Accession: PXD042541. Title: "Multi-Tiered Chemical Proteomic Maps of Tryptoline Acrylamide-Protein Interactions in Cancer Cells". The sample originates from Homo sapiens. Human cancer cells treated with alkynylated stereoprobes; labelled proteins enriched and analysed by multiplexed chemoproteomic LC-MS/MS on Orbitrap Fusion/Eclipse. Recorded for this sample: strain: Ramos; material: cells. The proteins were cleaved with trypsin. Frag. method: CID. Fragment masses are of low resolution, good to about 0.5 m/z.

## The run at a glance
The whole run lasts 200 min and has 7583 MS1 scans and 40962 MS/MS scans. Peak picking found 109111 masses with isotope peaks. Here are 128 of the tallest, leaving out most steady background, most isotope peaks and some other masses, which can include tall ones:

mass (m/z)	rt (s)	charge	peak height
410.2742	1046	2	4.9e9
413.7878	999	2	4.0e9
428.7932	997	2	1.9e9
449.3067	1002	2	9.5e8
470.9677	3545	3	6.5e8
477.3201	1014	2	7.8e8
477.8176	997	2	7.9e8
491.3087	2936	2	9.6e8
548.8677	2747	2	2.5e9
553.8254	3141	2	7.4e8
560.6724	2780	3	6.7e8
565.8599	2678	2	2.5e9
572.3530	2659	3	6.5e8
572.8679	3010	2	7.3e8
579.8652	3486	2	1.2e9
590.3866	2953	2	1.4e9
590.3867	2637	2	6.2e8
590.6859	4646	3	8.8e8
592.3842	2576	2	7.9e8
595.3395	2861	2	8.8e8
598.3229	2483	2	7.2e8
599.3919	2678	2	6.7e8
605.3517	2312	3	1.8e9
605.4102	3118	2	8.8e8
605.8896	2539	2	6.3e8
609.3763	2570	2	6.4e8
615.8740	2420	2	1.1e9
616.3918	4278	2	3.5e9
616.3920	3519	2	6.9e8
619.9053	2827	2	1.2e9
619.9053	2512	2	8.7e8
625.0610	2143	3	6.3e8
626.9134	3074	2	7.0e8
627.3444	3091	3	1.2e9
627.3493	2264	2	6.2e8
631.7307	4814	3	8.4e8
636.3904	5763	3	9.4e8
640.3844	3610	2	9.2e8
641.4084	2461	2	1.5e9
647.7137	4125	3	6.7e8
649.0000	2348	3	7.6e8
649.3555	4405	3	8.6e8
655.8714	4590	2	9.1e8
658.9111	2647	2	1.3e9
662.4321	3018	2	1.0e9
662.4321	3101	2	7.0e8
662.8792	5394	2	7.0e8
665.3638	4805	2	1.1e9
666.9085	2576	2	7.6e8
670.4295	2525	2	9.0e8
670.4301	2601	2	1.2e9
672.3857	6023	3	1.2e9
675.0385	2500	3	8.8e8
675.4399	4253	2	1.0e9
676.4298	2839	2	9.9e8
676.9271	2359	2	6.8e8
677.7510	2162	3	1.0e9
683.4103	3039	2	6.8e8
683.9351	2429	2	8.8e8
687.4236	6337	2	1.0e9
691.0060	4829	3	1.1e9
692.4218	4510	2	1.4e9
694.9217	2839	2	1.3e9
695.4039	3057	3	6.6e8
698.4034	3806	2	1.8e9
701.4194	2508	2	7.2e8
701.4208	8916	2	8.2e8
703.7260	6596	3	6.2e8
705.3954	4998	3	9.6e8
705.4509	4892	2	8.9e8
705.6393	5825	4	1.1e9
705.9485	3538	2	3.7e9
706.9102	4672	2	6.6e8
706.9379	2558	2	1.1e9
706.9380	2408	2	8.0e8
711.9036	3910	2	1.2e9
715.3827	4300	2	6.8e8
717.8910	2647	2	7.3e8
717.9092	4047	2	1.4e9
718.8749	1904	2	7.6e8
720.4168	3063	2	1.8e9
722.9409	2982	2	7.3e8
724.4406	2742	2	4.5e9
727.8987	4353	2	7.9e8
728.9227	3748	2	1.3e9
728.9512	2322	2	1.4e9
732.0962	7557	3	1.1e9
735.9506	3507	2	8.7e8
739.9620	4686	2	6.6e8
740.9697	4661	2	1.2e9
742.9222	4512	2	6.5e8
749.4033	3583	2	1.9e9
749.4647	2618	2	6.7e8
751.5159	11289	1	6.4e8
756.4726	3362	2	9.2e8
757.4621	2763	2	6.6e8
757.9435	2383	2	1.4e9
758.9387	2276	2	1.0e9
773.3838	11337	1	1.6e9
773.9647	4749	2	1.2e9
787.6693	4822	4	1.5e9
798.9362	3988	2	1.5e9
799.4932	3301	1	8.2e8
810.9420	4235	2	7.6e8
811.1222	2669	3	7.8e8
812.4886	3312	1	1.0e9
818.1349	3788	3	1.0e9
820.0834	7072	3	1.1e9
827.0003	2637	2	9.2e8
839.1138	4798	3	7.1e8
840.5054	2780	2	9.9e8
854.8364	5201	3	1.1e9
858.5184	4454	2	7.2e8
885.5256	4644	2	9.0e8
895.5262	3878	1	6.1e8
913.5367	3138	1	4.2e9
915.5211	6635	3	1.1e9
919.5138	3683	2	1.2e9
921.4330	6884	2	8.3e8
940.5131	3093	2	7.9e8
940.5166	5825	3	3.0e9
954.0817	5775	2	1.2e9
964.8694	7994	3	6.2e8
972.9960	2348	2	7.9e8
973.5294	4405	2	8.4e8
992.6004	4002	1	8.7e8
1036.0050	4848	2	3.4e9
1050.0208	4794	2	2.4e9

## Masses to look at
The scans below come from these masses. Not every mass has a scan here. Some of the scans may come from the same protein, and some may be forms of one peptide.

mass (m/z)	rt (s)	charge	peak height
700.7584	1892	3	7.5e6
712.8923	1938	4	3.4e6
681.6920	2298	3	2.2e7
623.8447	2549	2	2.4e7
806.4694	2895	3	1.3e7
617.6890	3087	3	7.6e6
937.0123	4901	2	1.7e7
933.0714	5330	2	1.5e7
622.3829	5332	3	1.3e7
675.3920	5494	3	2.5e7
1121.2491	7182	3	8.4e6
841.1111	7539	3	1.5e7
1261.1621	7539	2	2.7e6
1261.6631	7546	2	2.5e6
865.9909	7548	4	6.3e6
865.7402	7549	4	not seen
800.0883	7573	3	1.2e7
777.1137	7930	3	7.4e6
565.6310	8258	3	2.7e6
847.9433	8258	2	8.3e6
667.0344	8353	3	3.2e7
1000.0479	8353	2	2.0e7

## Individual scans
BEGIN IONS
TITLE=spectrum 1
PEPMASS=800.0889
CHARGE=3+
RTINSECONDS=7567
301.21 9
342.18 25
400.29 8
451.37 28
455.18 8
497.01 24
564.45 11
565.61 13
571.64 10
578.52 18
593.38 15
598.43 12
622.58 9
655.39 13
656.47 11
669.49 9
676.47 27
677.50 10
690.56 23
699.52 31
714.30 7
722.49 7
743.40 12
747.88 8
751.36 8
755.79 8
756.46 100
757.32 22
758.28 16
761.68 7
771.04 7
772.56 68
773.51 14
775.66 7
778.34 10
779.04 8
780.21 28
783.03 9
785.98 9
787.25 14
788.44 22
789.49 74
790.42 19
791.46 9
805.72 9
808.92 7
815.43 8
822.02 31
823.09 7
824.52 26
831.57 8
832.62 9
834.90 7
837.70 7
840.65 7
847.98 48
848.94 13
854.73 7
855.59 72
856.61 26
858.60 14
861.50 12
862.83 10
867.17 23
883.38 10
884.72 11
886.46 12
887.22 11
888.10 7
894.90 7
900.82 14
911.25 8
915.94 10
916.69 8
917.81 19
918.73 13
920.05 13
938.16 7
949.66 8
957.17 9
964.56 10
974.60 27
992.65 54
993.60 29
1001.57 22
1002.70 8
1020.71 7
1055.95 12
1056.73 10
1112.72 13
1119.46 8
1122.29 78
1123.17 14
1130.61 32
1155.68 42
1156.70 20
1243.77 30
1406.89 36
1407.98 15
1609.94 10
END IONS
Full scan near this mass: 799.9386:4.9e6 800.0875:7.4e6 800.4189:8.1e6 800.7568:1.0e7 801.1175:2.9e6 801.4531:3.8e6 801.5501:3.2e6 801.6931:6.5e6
Peak identities:
| m/z | ion |
|---|---|
| 497.01 | y8++ |
| 578.52 | y9++ |
| 593.38 | y5 |
| 622.58 | b8++ |
| 676.47 | b3 |
| 677.50 | b3 13C |
| 690.56 | y11-H2O++ |
| 699.52 | y11++ |
| 756.46 | y6 |
| 757.32 | y6 13C |
| 772.56 | b10++ |
| 789.49 | b4 |
| 790.42 | b4 13C |
| 805.72 | y13++ |
| 822.02 | b11++ |
| 837.70 | y7-H2O |
| 855.59 | y7 |
| 856.61 | y7 13C |
| 858.60 | a5 |
| 886.46 | b5 |
| 938.16 | b13-H2O++ |
| 974.60 | y8-H2O or y16-H2O++ |
| 992.65 | y8 |
| 993.60 | y8 13C |
| 1001.57 | b6 |
| 1002.70 | b6 13C |
| 1020.71 | b14++ |
| 1112.72 | b16++ or b7-H2O |
| 1130.61 | b7 |
| 1155.68 | y9 |
| 1156.70 | y9 13C |
| 1243.77 | b8 |
| 1406.89 | b9 |
| 1407.98 | b9 13C |
| 1609.94 | y13 |
Top hit: [TMTpro]-QENLPDEIYHVYSFALR, probability 0.99

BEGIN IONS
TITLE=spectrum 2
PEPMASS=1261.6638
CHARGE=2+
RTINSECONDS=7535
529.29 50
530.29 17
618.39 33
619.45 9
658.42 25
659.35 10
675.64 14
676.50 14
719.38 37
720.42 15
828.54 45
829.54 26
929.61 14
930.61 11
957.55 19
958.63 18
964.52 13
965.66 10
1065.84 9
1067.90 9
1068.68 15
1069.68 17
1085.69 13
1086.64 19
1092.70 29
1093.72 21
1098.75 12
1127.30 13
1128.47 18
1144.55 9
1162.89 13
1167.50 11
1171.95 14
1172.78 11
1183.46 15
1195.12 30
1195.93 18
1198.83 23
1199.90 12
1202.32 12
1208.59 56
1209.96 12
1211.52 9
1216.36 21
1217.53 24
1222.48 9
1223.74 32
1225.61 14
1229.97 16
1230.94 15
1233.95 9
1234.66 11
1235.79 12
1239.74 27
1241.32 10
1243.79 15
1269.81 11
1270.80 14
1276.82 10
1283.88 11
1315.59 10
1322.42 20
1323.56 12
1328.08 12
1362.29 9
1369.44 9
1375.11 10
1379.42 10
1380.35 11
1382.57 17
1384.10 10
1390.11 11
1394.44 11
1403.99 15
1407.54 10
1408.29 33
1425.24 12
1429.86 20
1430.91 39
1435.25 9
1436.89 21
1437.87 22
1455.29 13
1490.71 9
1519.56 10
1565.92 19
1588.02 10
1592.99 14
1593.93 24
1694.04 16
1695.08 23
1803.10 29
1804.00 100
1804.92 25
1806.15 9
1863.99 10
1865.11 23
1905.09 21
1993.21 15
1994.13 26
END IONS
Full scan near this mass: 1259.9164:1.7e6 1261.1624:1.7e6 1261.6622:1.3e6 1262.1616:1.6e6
Peak identities:
| m/z | ion |
|---|---|
| 529.29 | y5 |
| 530.29 | y5 13C |
| 618.39 | b4 |
| 619.45 | b4 13C |
| 658.42 | y6 |
| 659.35 | y6 13C |
| 719.38 | b5 |
| 720.42 | b5 13C |
| 828.54 | y8 |
| 829.54 | y8 13C |
| 929.61 | b7 |
| 957.55 | y9 |
| 1085.69 | y10 |
| 1092.70 | b8 |
| 1093.72 | b8 13C |
| 1198.83 | y11 |
| 1199.90 | y11 13C |
| 1234.66 | b9-H2O |
| 1235.79 | b9-NH3 |
| 1269.81 | y12 |
| 1429.86 | y13 |
| 1436.89 | b11 |
| 1437.87 | b11 13C |
| 1592.99 | y14 |
| 1694.04 | b13 |
| 1803.10 | y16 |
| 1863.99 | b15 |
| 1993.21 | b16 |
Top hit: [TMTpro]-GGAQTPLYC[Carbamidomethyl]ALQEGIEPLSGR with an M+1 precursor, probability 0.98

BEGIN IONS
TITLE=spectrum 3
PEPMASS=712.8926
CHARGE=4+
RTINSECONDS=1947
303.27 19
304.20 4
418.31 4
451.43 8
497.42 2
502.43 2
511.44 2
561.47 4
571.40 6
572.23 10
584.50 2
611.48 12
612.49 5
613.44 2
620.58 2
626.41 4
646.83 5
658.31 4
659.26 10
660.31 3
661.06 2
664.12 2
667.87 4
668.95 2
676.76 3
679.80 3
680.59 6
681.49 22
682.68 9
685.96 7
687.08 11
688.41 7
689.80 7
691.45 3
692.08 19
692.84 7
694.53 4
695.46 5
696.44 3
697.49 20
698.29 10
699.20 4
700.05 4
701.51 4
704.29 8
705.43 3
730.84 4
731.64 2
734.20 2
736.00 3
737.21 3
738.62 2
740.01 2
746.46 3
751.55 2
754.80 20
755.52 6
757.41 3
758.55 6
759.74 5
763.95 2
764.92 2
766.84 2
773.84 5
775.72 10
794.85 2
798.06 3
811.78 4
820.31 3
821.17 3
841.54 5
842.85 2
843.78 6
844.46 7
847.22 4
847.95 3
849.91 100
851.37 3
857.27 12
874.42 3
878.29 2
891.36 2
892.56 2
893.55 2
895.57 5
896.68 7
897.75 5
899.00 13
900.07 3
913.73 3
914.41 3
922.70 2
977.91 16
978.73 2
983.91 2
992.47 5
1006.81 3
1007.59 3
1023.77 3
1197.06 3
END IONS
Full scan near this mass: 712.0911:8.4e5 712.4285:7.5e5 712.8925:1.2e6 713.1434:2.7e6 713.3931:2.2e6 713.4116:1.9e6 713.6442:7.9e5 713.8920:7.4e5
Peak identities:
| m/z | ion |
|---|---|
| 303.27 | y2 |
| 418.31 | y3 |
| 659.26 | y5 |
| 660.31 | y5 13C |
| 758.55 | y6 |
| 775.72 | b8++ |
| 849.91 | b16+++ |
| 857.27 | b9++ |
| 895.57 | y7 |
| 977.91 | b11++ |
Top hit: [TMTpro]-K[TMTpro]QQQQEGNYLQHVQLDQR, probability 0.99

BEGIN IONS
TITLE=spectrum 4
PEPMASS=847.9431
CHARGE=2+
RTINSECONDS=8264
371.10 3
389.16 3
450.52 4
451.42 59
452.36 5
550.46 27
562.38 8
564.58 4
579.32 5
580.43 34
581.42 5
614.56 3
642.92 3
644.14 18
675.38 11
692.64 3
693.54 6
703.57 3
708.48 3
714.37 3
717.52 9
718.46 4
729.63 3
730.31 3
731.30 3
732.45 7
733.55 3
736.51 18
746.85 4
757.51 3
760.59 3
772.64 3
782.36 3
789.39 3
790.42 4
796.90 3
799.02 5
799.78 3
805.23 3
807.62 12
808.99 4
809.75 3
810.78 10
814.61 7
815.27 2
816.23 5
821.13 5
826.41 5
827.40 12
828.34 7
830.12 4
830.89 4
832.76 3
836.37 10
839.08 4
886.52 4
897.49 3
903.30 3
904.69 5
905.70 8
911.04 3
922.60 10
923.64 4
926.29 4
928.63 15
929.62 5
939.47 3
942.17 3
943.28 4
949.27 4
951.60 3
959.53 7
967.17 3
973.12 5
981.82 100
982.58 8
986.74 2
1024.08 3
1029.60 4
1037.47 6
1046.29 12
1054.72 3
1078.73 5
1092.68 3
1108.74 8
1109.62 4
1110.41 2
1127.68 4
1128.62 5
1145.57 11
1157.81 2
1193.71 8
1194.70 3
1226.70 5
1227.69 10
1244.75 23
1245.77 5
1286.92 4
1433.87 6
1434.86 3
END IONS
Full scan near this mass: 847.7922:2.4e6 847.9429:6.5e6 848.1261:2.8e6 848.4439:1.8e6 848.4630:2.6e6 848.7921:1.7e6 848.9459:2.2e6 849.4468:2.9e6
Peak identities:
| m/z | ion |
|---|---|
| 371.10 | b3-H2O |
| 389.16 | b3 |
| 451.42 | y1 |
| 452.36 | y1 13C |
| 550.46 | y2 |
| 714.37 | b6-NH3 |
| 731.30 | b6 |
| 736.51 | y3 |
| 826.41 | b7-H2O |
| 827.40 | b7-NH3 |
| 828.34 | b7-NH3 13C |
| 959.53 | b8 |
| 1078.73 | y6 |
| 1128.62 | b9-NH3 |
| 1145.57 | b9 |
| 1193.71 | y7 |
| 1194.70 | y7 13C |
| 1226.70 | b10-H2O |
| 1227.69 | b10-NH3 |
| 1244.75 | b10 |
| 1245.77 | b10 13C |
Top hit: DSWLDNIDWVK[TMTpro], probability 0.99

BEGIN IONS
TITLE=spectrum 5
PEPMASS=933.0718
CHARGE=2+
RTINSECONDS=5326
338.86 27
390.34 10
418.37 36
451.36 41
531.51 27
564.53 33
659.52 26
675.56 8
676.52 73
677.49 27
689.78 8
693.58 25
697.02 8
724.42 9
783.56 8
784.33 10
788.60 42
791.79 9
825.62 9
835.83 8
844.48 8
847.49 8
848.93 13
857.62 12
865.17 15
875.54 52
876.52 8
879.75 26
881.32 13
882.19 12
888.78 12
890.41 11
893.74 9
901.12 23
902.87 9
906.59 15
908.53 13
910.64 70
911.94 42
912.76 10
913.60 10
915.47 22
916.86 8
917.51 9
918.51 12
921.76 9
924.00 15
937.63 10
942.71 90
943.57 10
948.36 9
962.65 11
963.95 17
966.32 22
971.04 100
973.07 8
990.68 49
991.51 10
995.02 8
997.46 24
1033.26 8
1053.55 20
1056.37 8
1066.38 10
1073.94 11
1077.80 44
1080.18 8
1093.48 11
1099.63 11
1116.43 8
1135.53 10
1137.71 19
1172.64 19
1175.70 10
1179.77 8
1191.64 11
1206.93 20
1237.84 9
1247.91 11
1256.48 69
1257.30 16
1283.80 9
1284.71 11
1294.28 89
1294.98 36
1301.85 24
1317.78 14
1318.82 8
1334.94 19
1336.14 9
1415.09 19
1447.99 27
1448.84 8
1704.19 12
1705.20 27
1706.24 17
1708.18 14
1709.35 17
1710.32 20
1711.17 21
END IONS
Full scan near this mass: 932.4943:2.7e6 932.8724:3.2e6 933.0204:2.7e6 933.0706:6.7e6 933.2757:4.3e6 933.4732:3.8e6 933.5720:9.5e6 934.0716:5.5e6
Peak identities:
| m/z | ion |
|---|---|
| 390.34 | a1 |
| 418.37 | b1 |
| 451.36 | y1 |
| 531.51 | b2 |
| 564.53 | y2 |
| 659.52 | b3 |
| 675.56 | y3-H2O |
| 676.52 | y3-NH3 |
| 677.49 | y3-NH3 13C |
| 693.58 | y3 |
| 788.60 | b4 |
| 847.49 | a5 |
| 857.62 | b5-H2O |
| 875.54 | b5 |
| 876.52 | b5 13C |
| 893.74 | y5 |
| 990.68 | y6 |
| 991.51 | y6 13C |
| 1077.80 | y7 |
| 1206.93 | y8 |
| 1283.80 | b9-H2O |
| 1301.85 | b9 |
| 1334.94 | y9 |
| 1336.14 | y9 13C |
| 1447.99 | y10 |
| 1448.84 | y10 13C |
Top hit: [TMTpro]-LIQESPTVELK[TMTpro], probability 0.99

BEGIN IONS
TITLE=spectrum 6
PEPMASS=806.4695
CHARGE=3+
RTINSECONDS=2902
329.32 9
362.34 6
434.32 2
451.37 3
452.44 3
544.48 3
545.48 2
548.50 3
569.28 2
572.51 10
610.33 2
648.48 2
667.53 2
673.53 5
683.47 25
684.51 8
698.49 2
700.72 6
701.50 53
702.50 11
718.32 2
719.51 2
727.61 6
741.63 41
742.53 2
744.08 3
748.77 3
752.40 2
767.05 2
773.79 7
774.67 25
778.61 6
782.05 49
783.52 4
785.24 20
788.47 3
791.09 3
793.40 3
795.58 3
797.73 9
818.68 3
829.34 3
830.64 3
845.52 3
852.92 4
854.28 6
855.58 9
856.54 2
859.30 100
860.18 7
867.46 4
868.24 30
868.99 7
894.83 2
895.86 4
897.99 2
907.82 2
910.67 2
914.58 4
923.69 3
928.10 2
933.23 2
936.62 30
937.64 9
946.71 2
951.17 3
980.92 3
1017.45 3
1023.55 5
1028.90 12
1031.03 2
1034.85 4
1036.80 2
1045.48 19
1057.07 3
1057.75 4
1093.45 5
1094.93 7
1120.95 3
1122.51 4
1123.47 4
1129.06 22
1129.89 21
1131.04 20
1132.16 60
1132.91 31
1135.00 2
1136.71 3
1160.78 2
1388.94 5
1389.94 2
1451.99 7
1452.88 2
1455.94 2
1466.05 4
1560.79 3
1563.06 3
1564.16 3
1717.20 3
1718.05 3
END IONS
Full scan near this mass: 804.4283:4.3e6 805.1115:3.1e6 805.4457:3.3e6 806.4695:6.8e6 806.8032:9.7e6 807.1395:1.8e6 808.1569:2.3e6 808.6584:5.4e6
Peak identities:
| m/z | ion |
|---|---|
| 329.32 | y3 |
| 362.34 | b1 |
| 544.48 | a3 |
| 572.51 | b3 |
| 673.53 | a4 |
| 683.47 | y6 |
| 684.51 | y6 13C |
| 701.50 | b4 |
| 702.50 | b4 13C |
| 741.63 | b9++ |
| 782.05 | y12++ |
| 818.68 | b11++ |
| 855.58 | b6 |
| 856.54 | b6 13C |
| 859.30 | y14++ |
| 868.24 | b12++ |
| 923.69 | y15++ |
| 936.62 | y9 |
| 937.64 | y9 13C |
| 1028.90 | y17++ |
| 1045.48 | b15++ |
| 1466.05 | y11 |
| 1563.06 | y12 |
| 1564.16 | y12 13C |
Top hit: [TMTpro]-GPLEPGPPK[TMTpro]PGVPQEPGR, probability 0.99

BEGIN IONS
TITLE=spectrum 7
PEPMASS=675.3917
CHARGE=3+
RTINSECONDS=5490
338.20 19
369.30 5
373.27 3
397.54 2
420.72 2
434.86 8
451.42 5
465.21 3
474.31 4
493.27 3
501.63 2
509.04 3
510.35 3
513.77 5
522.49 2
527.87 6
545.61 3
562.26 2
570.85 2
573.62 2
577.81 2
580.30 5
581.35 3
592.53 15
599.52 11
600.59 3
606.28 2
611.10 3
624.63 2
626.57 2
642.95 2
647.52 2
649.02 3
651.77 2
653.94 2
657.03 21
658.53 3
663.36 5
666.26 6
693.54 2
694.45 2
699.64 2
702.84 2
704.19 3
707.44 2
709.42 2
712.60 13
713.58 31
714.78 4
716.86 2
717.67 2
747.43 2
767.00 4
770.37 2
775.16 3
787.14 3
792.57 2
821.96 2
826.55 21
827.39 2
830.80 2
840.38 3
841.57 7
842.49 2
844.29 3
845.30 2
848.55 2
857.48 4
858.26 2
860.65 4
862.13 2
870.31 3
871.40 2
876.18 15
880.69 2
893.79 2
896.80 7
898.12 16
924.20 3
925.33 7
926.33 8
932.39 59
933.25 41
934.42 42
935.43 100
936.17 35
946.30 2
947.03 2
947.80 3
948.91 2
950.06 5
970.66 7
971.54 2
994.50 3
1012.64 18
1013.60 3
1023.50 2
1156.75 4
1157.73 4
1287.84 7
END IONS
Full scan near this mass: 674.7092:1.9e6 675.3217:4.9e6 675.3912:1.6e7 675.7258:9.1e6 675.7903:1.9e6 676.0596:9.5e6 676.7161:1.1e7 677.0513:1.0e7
Peak identities:
| m/z | ion |
|---|---|
| 434.86 | b2++ |
| 592.53 | b4++ |
| 599.52 | y5 |
| 600.59 | y5 13C |
| 657.03 | b5++ |
| 712.60 | y6 |
| 713.58 | b6++ |
| 826.55 | b8++ |
| 841.57 | y7 |
| 842.49 | y7 13C |
| 876.18 | b9++ |
| 970.66 | y8 |
| 971.54 | y8 13C |
| 1156.75 | y9 |
| 1287.84 | y10 |
Top hit: [TMTpro]-K[TMTpro]MWEELPEVVR, probability 0.99

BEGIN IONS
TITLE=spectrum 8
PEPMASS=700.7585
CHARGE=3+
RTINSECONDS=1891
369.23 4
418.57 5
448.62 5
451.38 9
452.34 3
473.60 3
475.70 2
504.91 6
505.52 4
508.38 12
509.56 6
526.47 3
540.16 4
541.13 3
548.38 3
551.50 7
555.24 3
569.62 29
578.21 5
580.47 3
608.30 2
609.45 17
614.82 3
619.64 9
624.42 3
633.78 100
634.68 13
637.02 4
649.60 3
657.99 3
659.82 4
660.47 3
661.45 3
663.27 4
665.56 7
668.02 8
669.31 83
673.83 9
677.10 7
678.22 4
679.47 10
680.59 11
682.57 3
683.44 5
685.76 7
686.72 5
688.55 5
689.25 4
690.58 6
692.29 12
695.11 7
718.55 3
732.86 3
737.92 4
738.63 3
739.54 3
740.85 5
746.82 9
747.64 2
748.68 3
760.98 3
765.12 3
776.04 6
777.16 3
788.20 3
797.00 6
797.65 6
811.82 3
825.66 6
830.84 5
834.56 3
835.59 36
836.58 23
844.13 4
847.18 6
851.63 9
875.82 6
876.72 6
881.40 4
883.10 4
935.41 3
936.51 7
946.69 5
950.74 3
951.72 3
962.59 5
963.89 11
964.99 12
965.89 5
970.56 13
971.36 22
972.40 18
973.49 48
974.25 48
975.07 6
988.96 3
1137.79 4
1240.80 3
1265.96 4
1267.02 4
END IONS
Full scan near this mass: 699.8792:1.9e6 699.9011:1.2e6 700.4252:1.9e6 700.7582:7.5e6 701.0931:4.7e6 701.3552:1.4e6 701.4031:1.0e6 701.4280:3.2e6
Peak identities:
| m/z | ion |
|---|---|
| 451.38 | y1 |
| 452.34 | y1 13C |
| 508.38 | y2 |
| 509.56 | y2 13C |
| 569.62 | b5++ |
| 609.45 | y3 |
| 633.78 | b6++ |
| 746.82 | b8++ |
| 835.59 | y5 |
| 836.58 | y5 13C |
| 1137.79 | b5 |
Top hit: [TMTpro]-K[TMTpro]SALEQPETGK[TMTpro], probability 0.99

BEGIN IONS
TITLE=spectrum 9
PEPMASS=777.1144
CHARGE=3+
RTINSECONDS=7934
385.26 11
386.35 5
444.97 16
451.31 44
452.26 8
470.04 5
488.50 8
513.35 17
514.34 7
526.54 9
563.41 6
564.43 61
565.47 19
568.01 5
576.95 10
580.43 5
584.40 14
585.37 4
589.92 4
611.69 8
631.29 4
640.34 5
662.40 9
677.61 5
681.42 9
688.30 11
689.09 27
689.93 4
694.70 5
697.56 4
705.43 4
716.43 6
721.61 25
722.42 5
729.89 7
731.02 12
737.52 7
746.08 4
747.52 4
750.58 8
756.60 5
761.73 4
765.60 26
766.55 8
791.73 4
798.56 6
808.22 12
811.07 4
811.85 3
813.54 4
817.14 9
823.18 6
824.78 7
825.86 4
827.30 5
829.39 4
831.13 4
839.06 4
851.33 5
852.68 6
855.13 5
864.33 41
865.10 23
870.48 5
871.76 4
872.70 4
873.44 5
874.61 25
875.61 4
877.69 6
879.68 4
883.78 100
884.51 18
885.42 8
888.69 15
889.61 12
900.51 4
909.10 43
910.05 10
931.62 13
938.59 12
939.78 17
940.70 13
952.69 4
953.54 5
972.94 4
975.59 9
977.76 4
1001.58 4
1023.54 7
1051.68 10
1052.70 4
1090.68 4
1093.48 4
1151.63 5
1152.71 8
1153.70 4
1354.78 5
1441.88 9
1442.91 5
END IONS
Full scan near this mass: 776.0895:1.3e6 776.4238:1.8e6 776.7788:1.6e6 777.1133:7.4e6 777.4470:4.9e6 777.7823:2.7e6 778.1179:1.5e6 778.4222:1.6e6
Peak identities:
| m/z | ion |
|---|---|
| 444.97 | y5++ |
| 451.31 | y1 |
| 452.26 | y1 13C |
| 526.54 | b6++ |
| 564.43 | y2 |
| 565.47 | y2 13C |
| 576.95 | b7++ |
| 662.40 | b3 |
| 677.61 | y3 |
| 721.61 | b10++ |
| 874.61 | b13-H2O++ |
| 883.78 | b13++ |
| 888.69 | y5 |
| 938.59 | b5 |
| 939.78 | y14-H2O++ or b14++ |
| 975.59 | y6 |
| 1051.68 | b6 |
| 1052.70 | b6 13C |
| 1090.68 | y7 |
| 1152.71 | b7 |
| 1153.70 | b7 13C |
| 1354.78 | b9 |
| 1441.88 | b10 |
| 1442.91 | b10 13C |
Top hit: [TMTpro]-EDLIYLTSDSPNILK[TMTpro], probability 0.99

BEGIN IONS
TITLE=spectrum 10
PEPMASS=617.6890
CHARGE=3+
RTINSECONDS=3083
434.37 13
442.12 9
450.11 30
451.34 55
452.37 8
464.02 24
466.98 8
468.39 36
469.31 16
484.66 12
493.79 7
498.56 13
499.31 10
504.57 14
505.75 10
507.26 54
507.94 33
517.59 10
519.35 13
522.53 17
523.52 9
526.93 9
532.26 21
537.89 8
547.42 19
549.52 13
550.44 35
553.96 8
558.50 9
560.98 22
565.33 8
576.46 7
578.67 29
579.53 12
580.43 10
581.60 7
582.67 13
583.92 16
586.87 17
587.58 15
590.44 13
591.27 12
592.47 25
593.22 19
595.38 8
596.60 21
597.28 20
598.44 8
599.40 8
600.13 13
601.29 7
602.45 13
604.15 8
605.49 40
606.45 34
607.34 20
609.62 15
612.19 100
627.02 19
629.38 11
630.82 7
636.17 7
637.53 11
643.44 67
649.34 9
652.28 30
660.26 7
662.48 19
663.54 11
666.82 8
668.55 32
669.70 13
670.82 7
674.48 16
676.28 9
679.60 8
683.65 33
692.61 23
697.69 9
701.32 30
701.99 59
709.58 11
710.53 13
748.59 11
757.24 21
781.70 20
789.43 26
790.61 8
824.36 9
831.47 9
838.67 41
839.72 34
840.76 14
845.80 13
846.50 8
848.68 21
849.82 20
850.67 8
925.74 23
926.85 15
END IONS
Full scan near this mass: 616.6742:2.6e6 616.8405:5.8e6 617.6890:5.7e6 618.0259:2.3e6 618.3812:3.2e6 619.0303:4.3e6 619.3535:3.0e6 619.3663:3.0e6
Peak identities:
| m/z | ion |
|---|---|
| 434.37 | b1 |
| 468.39 | y4 |
| 547.42 | b2 |
| 592.47 | b8++ |
| 636.17 | b9++ |
| 668.55 | y6 |
| 669.70 | y6 13C |
| 683.65 | b10-H2O++ |
| 692.61 | b10++ |
| 709.58 | y13++ |
| 781.70 | y7 or b12-H2O++ |
| 838.67 | y8 |
| 925.74 | y9 |
| 926.85 | y9 13C |
Top hit: [TMTpro]-ELQNHSGLSIPVPR, probability 0.99

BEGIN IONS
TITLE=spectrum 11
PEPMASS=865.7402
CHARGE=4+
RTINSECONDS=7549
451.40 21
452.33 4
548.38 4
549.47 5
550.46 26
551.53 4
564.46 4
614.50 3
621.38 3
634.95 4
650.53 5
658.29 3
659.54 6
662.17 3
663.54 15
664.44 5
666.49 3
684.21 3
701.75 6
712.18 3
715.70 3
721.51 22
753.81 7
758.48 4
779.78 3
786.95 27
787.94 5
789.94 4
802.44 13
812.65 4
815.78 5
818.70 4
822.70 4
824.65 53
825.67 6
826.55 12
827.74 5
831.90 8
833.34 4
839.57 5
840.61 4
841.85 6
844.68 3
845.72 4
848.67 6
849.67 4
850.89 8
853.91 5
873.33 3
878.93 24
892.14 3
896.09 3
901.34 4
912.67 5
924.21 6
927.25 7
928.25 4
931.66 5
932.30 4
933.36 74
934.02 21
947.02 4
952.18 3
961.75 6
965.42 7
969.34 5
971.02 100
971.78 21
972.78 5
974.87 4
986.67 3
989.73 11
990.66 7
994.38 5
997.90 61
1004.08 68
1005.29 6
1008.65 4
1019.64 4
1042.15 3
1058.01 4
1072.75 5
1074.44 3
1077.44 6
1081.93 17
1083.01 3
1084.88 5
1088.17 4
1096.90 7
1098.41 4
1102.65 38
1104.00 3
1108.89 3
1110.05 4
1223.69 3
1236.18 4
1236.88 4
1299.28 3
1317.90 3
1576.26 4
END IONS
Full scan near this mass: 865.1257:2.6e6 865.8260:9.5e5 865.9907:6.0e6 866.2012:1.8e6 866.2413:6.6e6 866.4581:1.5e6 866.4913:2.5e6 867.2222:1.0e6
Peak identities:
| m/z | ion |
|---|---|
| 451.40 | y1 |
| 452.33 | y1 13C |
| 550.46 | y2 |
| 551.53 | y2 13C |
| 663.54 | y3 |
| 664.44 | y3 13C |
| 721.51 | b14+++ |
| 786.95 | b16+++ |
| 824.65 | b17+++ |
| 826.55 | y4 |
| 827.74 | y4 13C |
| 878.93 | b18+++ |
| 931.66 | b11++ |
| 933.36 | b19+++ |
| 971.02 | b20+++ |
| 989.73 | y5 |
| 990.66 | y5 13C |
| 1004.08 | b21+++ |
| 1081.93 | b14++ |
| 1102.65 | y6 |
| 1236.18 | b17++ |
Top hit: [TMTpro]-ILDESHSIDK[TMTpro]DNGEPVIYYLVK[TMTpro], probability 0.99

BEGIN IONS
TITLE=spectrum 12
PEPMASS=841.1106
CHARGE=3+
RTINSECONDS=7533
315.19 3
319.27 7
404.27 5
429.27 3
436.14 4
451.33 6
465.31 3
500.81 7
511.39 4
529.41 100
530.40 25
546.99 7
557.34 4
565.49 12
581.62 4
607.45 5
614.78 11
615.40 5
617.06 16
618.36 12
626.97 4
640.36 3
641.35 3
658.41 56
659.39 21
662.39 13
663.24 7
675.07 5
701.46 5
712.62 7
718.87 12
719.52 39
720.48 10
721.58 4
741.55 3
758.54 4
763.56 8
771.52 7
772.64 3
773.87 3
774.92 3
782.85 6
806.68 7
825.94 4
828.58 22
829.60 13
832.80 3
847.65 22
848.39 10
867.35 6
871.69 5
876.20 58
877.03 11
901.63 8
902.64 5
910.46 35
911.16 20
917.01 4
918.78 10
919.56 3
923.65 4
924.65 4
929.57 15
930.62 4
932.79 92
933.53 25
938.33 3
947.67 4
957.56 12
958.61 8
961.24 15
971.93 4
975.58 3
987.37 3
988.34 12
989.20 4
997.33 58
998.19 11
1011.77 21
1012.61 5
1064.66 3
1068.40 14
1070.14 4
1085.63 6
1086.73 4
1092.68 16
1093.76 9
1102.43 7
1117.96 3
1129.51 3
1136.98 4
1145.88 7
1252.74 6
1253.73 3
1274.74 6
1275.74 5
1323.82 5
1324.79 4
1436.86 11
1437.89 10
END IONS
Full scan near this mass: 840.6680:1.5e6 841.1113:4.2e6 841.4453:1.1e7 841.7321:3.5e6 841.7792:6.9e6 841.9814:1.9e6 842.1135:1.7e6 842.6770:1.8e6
Peak identities:
| m/z | ion |
|---|---|
| 319.27 | y3 |
| 511.39 | y5-H2O |
| 529.41 | y5 |
| 530.40 | y5 13C |
| 618.36 | b4 |
| 640.36 | y6-H2O |
| 658.41 | y6 |
| 659.39 | y6 13C |
| 662.39 | b10++ |
| 701.46 | b5-H2O |
| 718.87 | b11++ |
| 771.52 | y7 |
| 772.64 | y7 13C |
| 828.58 | y8 |
| 829.60 | y8 13C |
| 847.65 | b13++ |
| 876.20 | b14++ |
| 901.63 | a7 |
| 929.57 | b7 |
| 930.62 | b7 13C |
| 932.79 | b15++ |
| 957.56 | y9 |
| 958.61 | y9 13C |
| 988.34 | b16-H2O++ |
| 997.33 | b16++ |
| 1085.63 | y10 |
| 1086.73 | y10 13C |
| 1092.68 | b8 |
| 1093.76 | b8 13C |
| 1252.74 | b9 |
| 1253.73 | b9 13C |
| 1323.82 | b10 |
| 1324.79 | b10 13C |
| 1436.86 | b11 |
| 1437.89 | b11 13C |
Top hit: [TMTpro]-GGAQTPLYC[Carbamidomethyl]ALQEGIEPLSGR, probability 0.99

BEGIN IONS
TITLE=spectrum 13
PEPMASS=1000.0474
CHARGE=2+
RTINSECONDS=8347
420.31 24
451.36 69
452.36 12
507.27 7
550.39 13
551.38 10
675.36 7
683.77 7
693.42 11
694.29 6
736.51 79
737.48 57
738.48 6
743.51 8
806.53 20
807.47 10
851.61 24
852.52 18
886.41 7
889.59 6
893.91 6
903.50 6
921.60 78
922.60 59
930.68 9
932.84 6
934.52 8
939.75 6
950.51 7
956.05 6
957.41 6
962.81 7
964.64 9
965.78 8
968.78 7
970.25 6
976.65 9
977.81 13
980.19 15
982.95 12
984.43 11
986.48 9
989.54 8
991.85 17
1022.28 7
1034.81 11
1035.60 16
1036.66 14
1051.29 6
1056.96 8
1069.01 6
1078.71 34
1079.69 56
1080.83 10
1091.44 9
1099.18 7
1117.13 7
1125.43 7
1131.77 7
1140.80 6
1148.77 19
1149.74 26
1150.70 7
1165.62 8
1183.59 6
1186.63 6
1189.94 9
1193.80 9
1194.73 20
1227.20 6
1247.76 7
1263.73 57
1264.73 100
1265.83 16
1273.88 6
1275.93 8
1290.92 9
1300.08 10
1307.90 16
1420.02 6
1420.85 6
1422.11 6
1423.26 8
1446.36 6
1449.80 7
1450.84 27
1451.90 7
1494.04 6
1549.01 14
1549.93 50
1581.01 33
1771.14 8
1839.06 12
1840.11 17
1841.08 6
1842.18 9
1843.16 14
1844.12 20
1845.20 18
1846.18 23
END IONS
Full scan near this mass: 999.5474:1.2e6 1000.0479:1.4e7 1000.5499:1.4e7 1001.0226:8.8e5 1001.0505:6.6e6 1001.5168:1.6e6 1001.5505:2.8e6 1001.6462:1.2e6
Against scan 4, the neutral mass is about 304.21 Da heavier. The peaks in common include scan 4's y1, y2, y3, y6 and y7. Shifted by that mass: scan 4's b3 to 693.42, b6 to 1035.60, b8 to 1263.73, b9 to 1449.80.
Peak identities:
| m/z | ion |
|---|---|
| 420.31 | b1 |
| 451.36 | y1 |
| 452.36 | y1 13C |
| 507.27 | b2 |
| 550.39 | y2 |
| 675.36 | b3-H2O |
| 693.42 | b3 |
| 694.29 | b3 13C |
| 736.51 | y3 |
| 806.53 | b4 |
| 807.47 | b4 13C |
| 851.61 | y4 |
| 903.50 | b5-H2O |
| 921.60 | b5 |
| 964.64 | y5 |
| 1035.60 | b6 |
| 1078.71 | y6 |
| 1131.77 | b7-NH3 |
| 1148.77 | b7 |
| 1193.80 | y7 |
| 1263.73 | b8 |
| 1449.80 | b9 |
Top hit: [TMTpro]-DSWLDNIDWVK[TMTpro], probability 0.99

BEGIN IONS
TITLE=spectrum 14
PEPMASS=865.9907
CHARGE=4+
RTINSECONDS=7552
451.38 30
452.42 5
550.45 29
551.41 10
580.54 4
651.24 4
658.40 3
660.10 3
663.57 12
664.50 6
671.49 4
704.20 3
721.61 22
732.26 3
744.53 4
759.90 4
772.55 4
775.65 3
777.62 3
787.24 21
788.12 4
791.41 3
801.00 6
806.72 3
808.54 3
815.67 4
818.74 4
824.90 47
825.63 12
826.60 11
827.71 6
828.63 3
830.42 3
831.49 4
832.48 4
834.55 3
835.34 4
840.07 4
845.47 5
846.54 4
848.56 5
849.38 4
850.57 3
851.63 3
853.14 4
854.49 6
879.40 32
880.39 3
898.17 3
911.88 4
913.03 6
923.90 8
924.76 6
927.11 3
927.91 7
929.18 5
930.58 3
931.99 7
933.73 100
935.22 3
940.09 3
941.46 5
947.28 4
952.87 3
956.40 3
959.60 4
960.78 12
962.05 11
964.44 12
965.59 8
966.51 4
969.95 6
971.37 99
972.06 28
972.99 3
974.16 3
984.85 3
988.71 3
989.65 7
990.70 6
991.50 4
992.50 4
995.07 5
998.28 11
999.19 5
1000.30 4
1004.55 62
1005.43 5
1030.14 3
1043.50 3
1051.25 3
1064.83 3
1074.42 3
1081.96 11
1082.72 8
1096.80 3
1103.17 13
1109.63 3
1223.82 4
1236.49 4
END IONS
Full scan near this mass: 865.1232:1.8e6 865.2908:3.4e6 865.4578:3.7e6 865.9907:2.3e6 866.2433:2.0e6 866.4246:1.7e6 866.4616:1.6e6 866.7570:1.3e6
Peak identities:
| m/z | ion |
|---|---|
| 451.38 | y1 |
| 452.42 | y1 13C |
| 550.45 | y2 |
| 551.41 | y2 13C |
| 663.57 | y3 |
| 664.50 | y3 13C |
| 721.61 | b14+++ |
| 824.90 | b17+++ |
| 826.60 | y4 |
| 827.71 | y4 13C |
| 989.65 | y5 |
| 1081.96 | b14++ |
Top hit: [TMTpro]-ILDESHSIDK[TMTpro]DNGEPVIYYLVK[TMTpro] with an M+1 precursor, probability 0.90 / [TMTpro]-ILDESHSIDK[TMTpro]DN[Deamidated]GEPVIYYLVK[TMTpro], probability 0.05

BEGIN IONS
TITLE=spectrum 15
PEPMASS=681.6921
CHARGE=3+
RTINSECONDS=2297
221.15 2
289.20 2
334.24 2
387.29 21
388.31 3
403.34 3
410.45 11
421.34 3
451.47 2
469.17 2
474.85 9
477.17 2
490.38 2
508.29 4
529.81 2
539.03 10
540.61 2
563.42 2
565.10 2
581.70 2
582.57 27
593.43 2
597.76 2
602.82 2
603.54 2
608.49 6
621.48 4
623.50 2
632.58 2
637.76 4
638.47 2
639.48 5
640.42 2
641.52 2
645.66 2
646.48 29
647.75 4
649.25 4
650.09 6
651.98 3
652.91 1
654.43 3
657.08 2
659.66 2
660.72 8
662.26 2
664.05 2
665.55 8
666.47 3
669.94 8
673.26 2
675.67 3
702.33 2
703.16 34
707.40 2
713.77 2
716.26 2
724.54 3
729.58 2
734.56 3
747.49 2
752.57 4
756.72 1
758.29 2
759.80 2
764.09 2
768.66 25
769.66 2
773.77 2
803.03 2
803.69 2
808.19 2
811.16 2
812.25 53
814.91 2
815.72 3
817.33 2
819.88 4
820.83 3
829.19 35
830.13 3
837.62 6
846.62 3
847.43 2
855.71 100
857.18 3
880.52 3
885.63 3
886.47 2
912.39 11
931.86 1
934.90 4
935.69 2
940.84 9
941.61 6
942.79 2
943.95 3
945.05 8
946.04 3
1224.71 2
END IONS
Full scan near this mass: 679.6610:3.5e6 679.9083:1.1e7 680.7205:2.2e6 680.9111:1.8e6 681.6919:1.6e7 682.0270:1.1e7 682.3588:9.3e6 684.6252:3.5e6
Peak identities:
| m/z | ion |
|---|---|
| 221.15 | b2 |
| 334.24 | b3 |
| 387.29 | y3 |
| 388.31 | y3 13C |
| 403.34 | b4-H2O |
| 410.45 | y4++ |
| 421.34 | b4 |
| 474.85 | y5++ |
| 508.29 | b5 |
| 539.03 | y6++ |
| 582.57 | y7++ |
| 639.48 | b6 |
| 640.42 | b6 13C |
| 646.48 | y8++ |
| 703.16 | y9++ |
| 752.57 | b7 |
| 768.66 | y10++ |
| 812.25 | y11++ |
| 829.19 | b12++ |
| 855.71 | y12++ |
| 880.52 | b8 |
| 912.39 | y13++ |
| 940.84 | y14++ |
Top hit: YGISSMIQSQEK[TMTpro]PDR, probability 0.99

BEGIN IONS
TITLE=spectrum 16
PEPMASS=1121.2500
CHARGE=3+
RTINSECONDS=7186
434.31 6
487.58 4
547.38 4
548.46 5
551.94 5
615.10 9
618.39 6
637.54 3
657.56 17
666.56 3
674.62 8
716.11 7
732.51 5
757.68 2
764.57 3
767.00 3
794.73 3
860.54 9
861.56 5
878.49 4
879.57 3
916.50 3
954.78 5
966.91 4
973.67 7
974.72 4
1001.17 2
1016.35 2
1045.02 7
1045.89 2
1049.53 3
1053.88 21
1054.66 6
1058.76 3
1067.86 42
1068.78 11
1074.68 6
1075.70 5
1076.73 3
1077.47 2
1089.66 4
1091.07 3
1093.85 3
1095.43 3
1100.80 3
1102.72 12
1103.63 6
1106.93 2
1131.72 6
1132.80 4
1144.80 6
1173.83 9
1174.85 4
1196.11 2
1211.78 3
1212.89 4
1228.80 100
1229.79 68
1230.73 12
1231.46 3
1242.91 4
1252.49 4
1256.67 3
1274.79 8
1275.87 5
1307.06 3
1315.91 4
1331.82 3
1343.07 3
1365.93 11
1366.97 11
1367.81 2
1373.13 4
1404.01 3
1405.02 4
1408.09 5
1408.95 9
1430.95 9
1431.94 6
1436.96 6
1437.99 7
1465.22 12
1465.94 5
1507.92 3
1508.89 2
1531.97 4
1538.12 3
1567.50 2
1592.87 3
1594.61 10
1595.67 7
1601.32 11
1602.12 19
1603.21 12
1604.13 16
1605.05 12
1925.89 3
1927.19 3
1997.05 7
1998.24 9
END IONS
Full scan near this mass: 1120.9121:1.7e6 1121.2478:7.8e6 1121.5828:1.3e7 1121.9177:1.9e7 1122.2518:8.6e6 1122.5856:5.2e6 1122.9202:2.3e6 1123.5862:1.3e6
Peak identities:
| m/z | ion |
|---|---|
| 434.31 | b1 |
| 547.38 | b2 |
| 548.46 | y4 |
| 615.10 | y11++ |
| 618.39 | b3 |
| 732.51 | b4 |
| 764.57 | y6 |
| 860.54 | b5 or y7-H2O |
| 878.49 | y7 |
| 973.67 | b6 |
| 974.72 | b6 13C |
| 1016.35 | y18++ |
| 1067.86 | b17++ |
| 1074.68 | y9 |
| 1075.70 | y9 13C |
| 1095.43 | y20++ |
| 1102.72 | b7 |
| 1103.63 | b7 13C |
| 1131.72 | y10 |
| 1132.80 | y10 13C |
| 1144.80 | b19++ |
| 1173.83 | b8 |
| 1174.85 | b8 13C |
| 1211.78 | y11-NH3 |
| 1228.80 | y11 |
| 1229.79 | y11 13C |
| 1274.79 | b9 |
| 1275.87 | b9 13C |
| 1315.91 | y24++ |
| 1331.82 | b10 |
| 1365.93 | y12 |
| 1366.97 | y12 13C |
| 1430.95 | b11 |
| 1431.94 | b11 13C |
| 1436.96 | y13 |
| 1465.22 | y27++ |
| 1507.92 | y14 |
| 1508.89 | y14 13C |
| 1531.97 | b12 |
| 1538.12 | b26++ |
| 1594.61 | b27++ |
| 1997.05 | b16 |
| 1998.24 | b16 13C |
Top hit: [TMTpro]-ELANQLEATGVTC[Carbamidomethyl]YAAHPGPVNSELFLR, probability 0.99

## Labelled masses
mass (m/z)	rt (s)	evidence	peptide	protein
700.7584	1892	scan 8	[TMTpro]-K[TMTpro]SALEQPETGK[TMTpro]	ZC3H4
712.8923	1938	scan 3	[TMTpro]-K[TMTpro]QQQQEGNYLQHVQLDQR	RBCK1
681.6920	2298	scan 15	YGISSMIQSQEK[TMTpro]PDR	DARS1
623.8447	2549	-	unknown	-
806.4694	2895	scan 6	[TMTpro]-GPLEPGPPK[TMTpro]PGVPQEPGR	RBCK1
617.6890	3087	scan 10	[TMTpro]-ELQNHSGLSIPVPR	CHD8
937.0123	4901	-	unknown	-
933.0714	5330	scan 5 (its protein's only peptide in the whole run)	[TMTpro]-LIQESPTVELK[TMTpro]	CEP57 (rests on one peptide)
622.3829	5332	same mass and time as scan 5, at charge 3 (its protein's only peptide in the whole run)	[TMTpro]-LIQESPTVELK[TMTpro]	CEP57 (rests on one peptide)
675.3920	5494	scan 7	[TMTpro]-K[TMTpro]MWEELPEVVR	BDH1
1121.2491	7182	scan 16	[TMTpro]-ELANQLEATGVTC[Carbamidomethyl]YAAHPGPVNSELFLR	DHRS13
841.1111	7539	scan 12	[TMTpro]-GGAQTPLYC[Carbamidomethyl]ALQEGIEPLSGR	DHRS13
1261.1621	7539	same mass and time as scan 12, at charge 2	[TMTpro]-GGAQTPLYC[Carbamidomethyl]ALQEGIEPLSGR	DHRS13
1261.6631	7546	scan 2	[TMTpro]-GGAQTPLYC[Carbamidomethyl]ALQEGIEPLSGR with an M+1 precursor	DHRS13
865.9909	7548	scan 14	[TMTpro]-ILDESHSIDK[TMTpro]DNGEPVIYYLVK[TMTpro] with an M+1 precursor	CHD8
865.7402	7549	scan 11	[TMTpro]-ILDESHSIDK[TMTpro]DNGEPVIYYLVK[TMTpro]	CHD8
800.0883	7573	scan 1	[TMTpro]-QENLPDEIYHVYSFALR	NTMT1
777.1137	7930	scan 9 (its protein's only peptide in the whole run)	[TMTpro]-EDLIYLTSDSPNILK[TMTpro]	TRMT10A (rests on one peptide)
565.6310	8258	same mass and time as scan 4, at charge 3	DSWLDNIDWVK[TMTpro]	CD2BP2
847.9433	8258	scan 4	DSWLDNIDWVK[TMTpro]	CD2BP2
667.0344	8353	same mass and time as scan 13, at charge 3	[TMTpro]-DSWLDNIDWVK[TMTpro]	CD2BP2
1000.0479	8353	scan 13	[TMTpro]-DSWLDNIDWVK[TMTpro]	CD2BP2

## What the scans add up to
- Scans 2, 12 and 16: 2 peptides of Dehydrogenase/reductase SDR family member 13 (DHRS13, Q6UX07). These scans cover residues 210-237 and 260-280 of its 377 residues.
- Scans 3 and 6: 2 peptides of RanBP-type and C3HC4-type zinc finger-containing protein 1 (RBCK1, Q9BYM8). These scans cover residues 166-183 and 254-271 of its 510 residues.
- Scans 10, 11 and 14: 2 peptides of Chromodomain-helicase-DNA-binding protein 8 (CHD8, Q9HCK8). These scans cover residues 729-750 and 1518-1531 of its 2581 residues.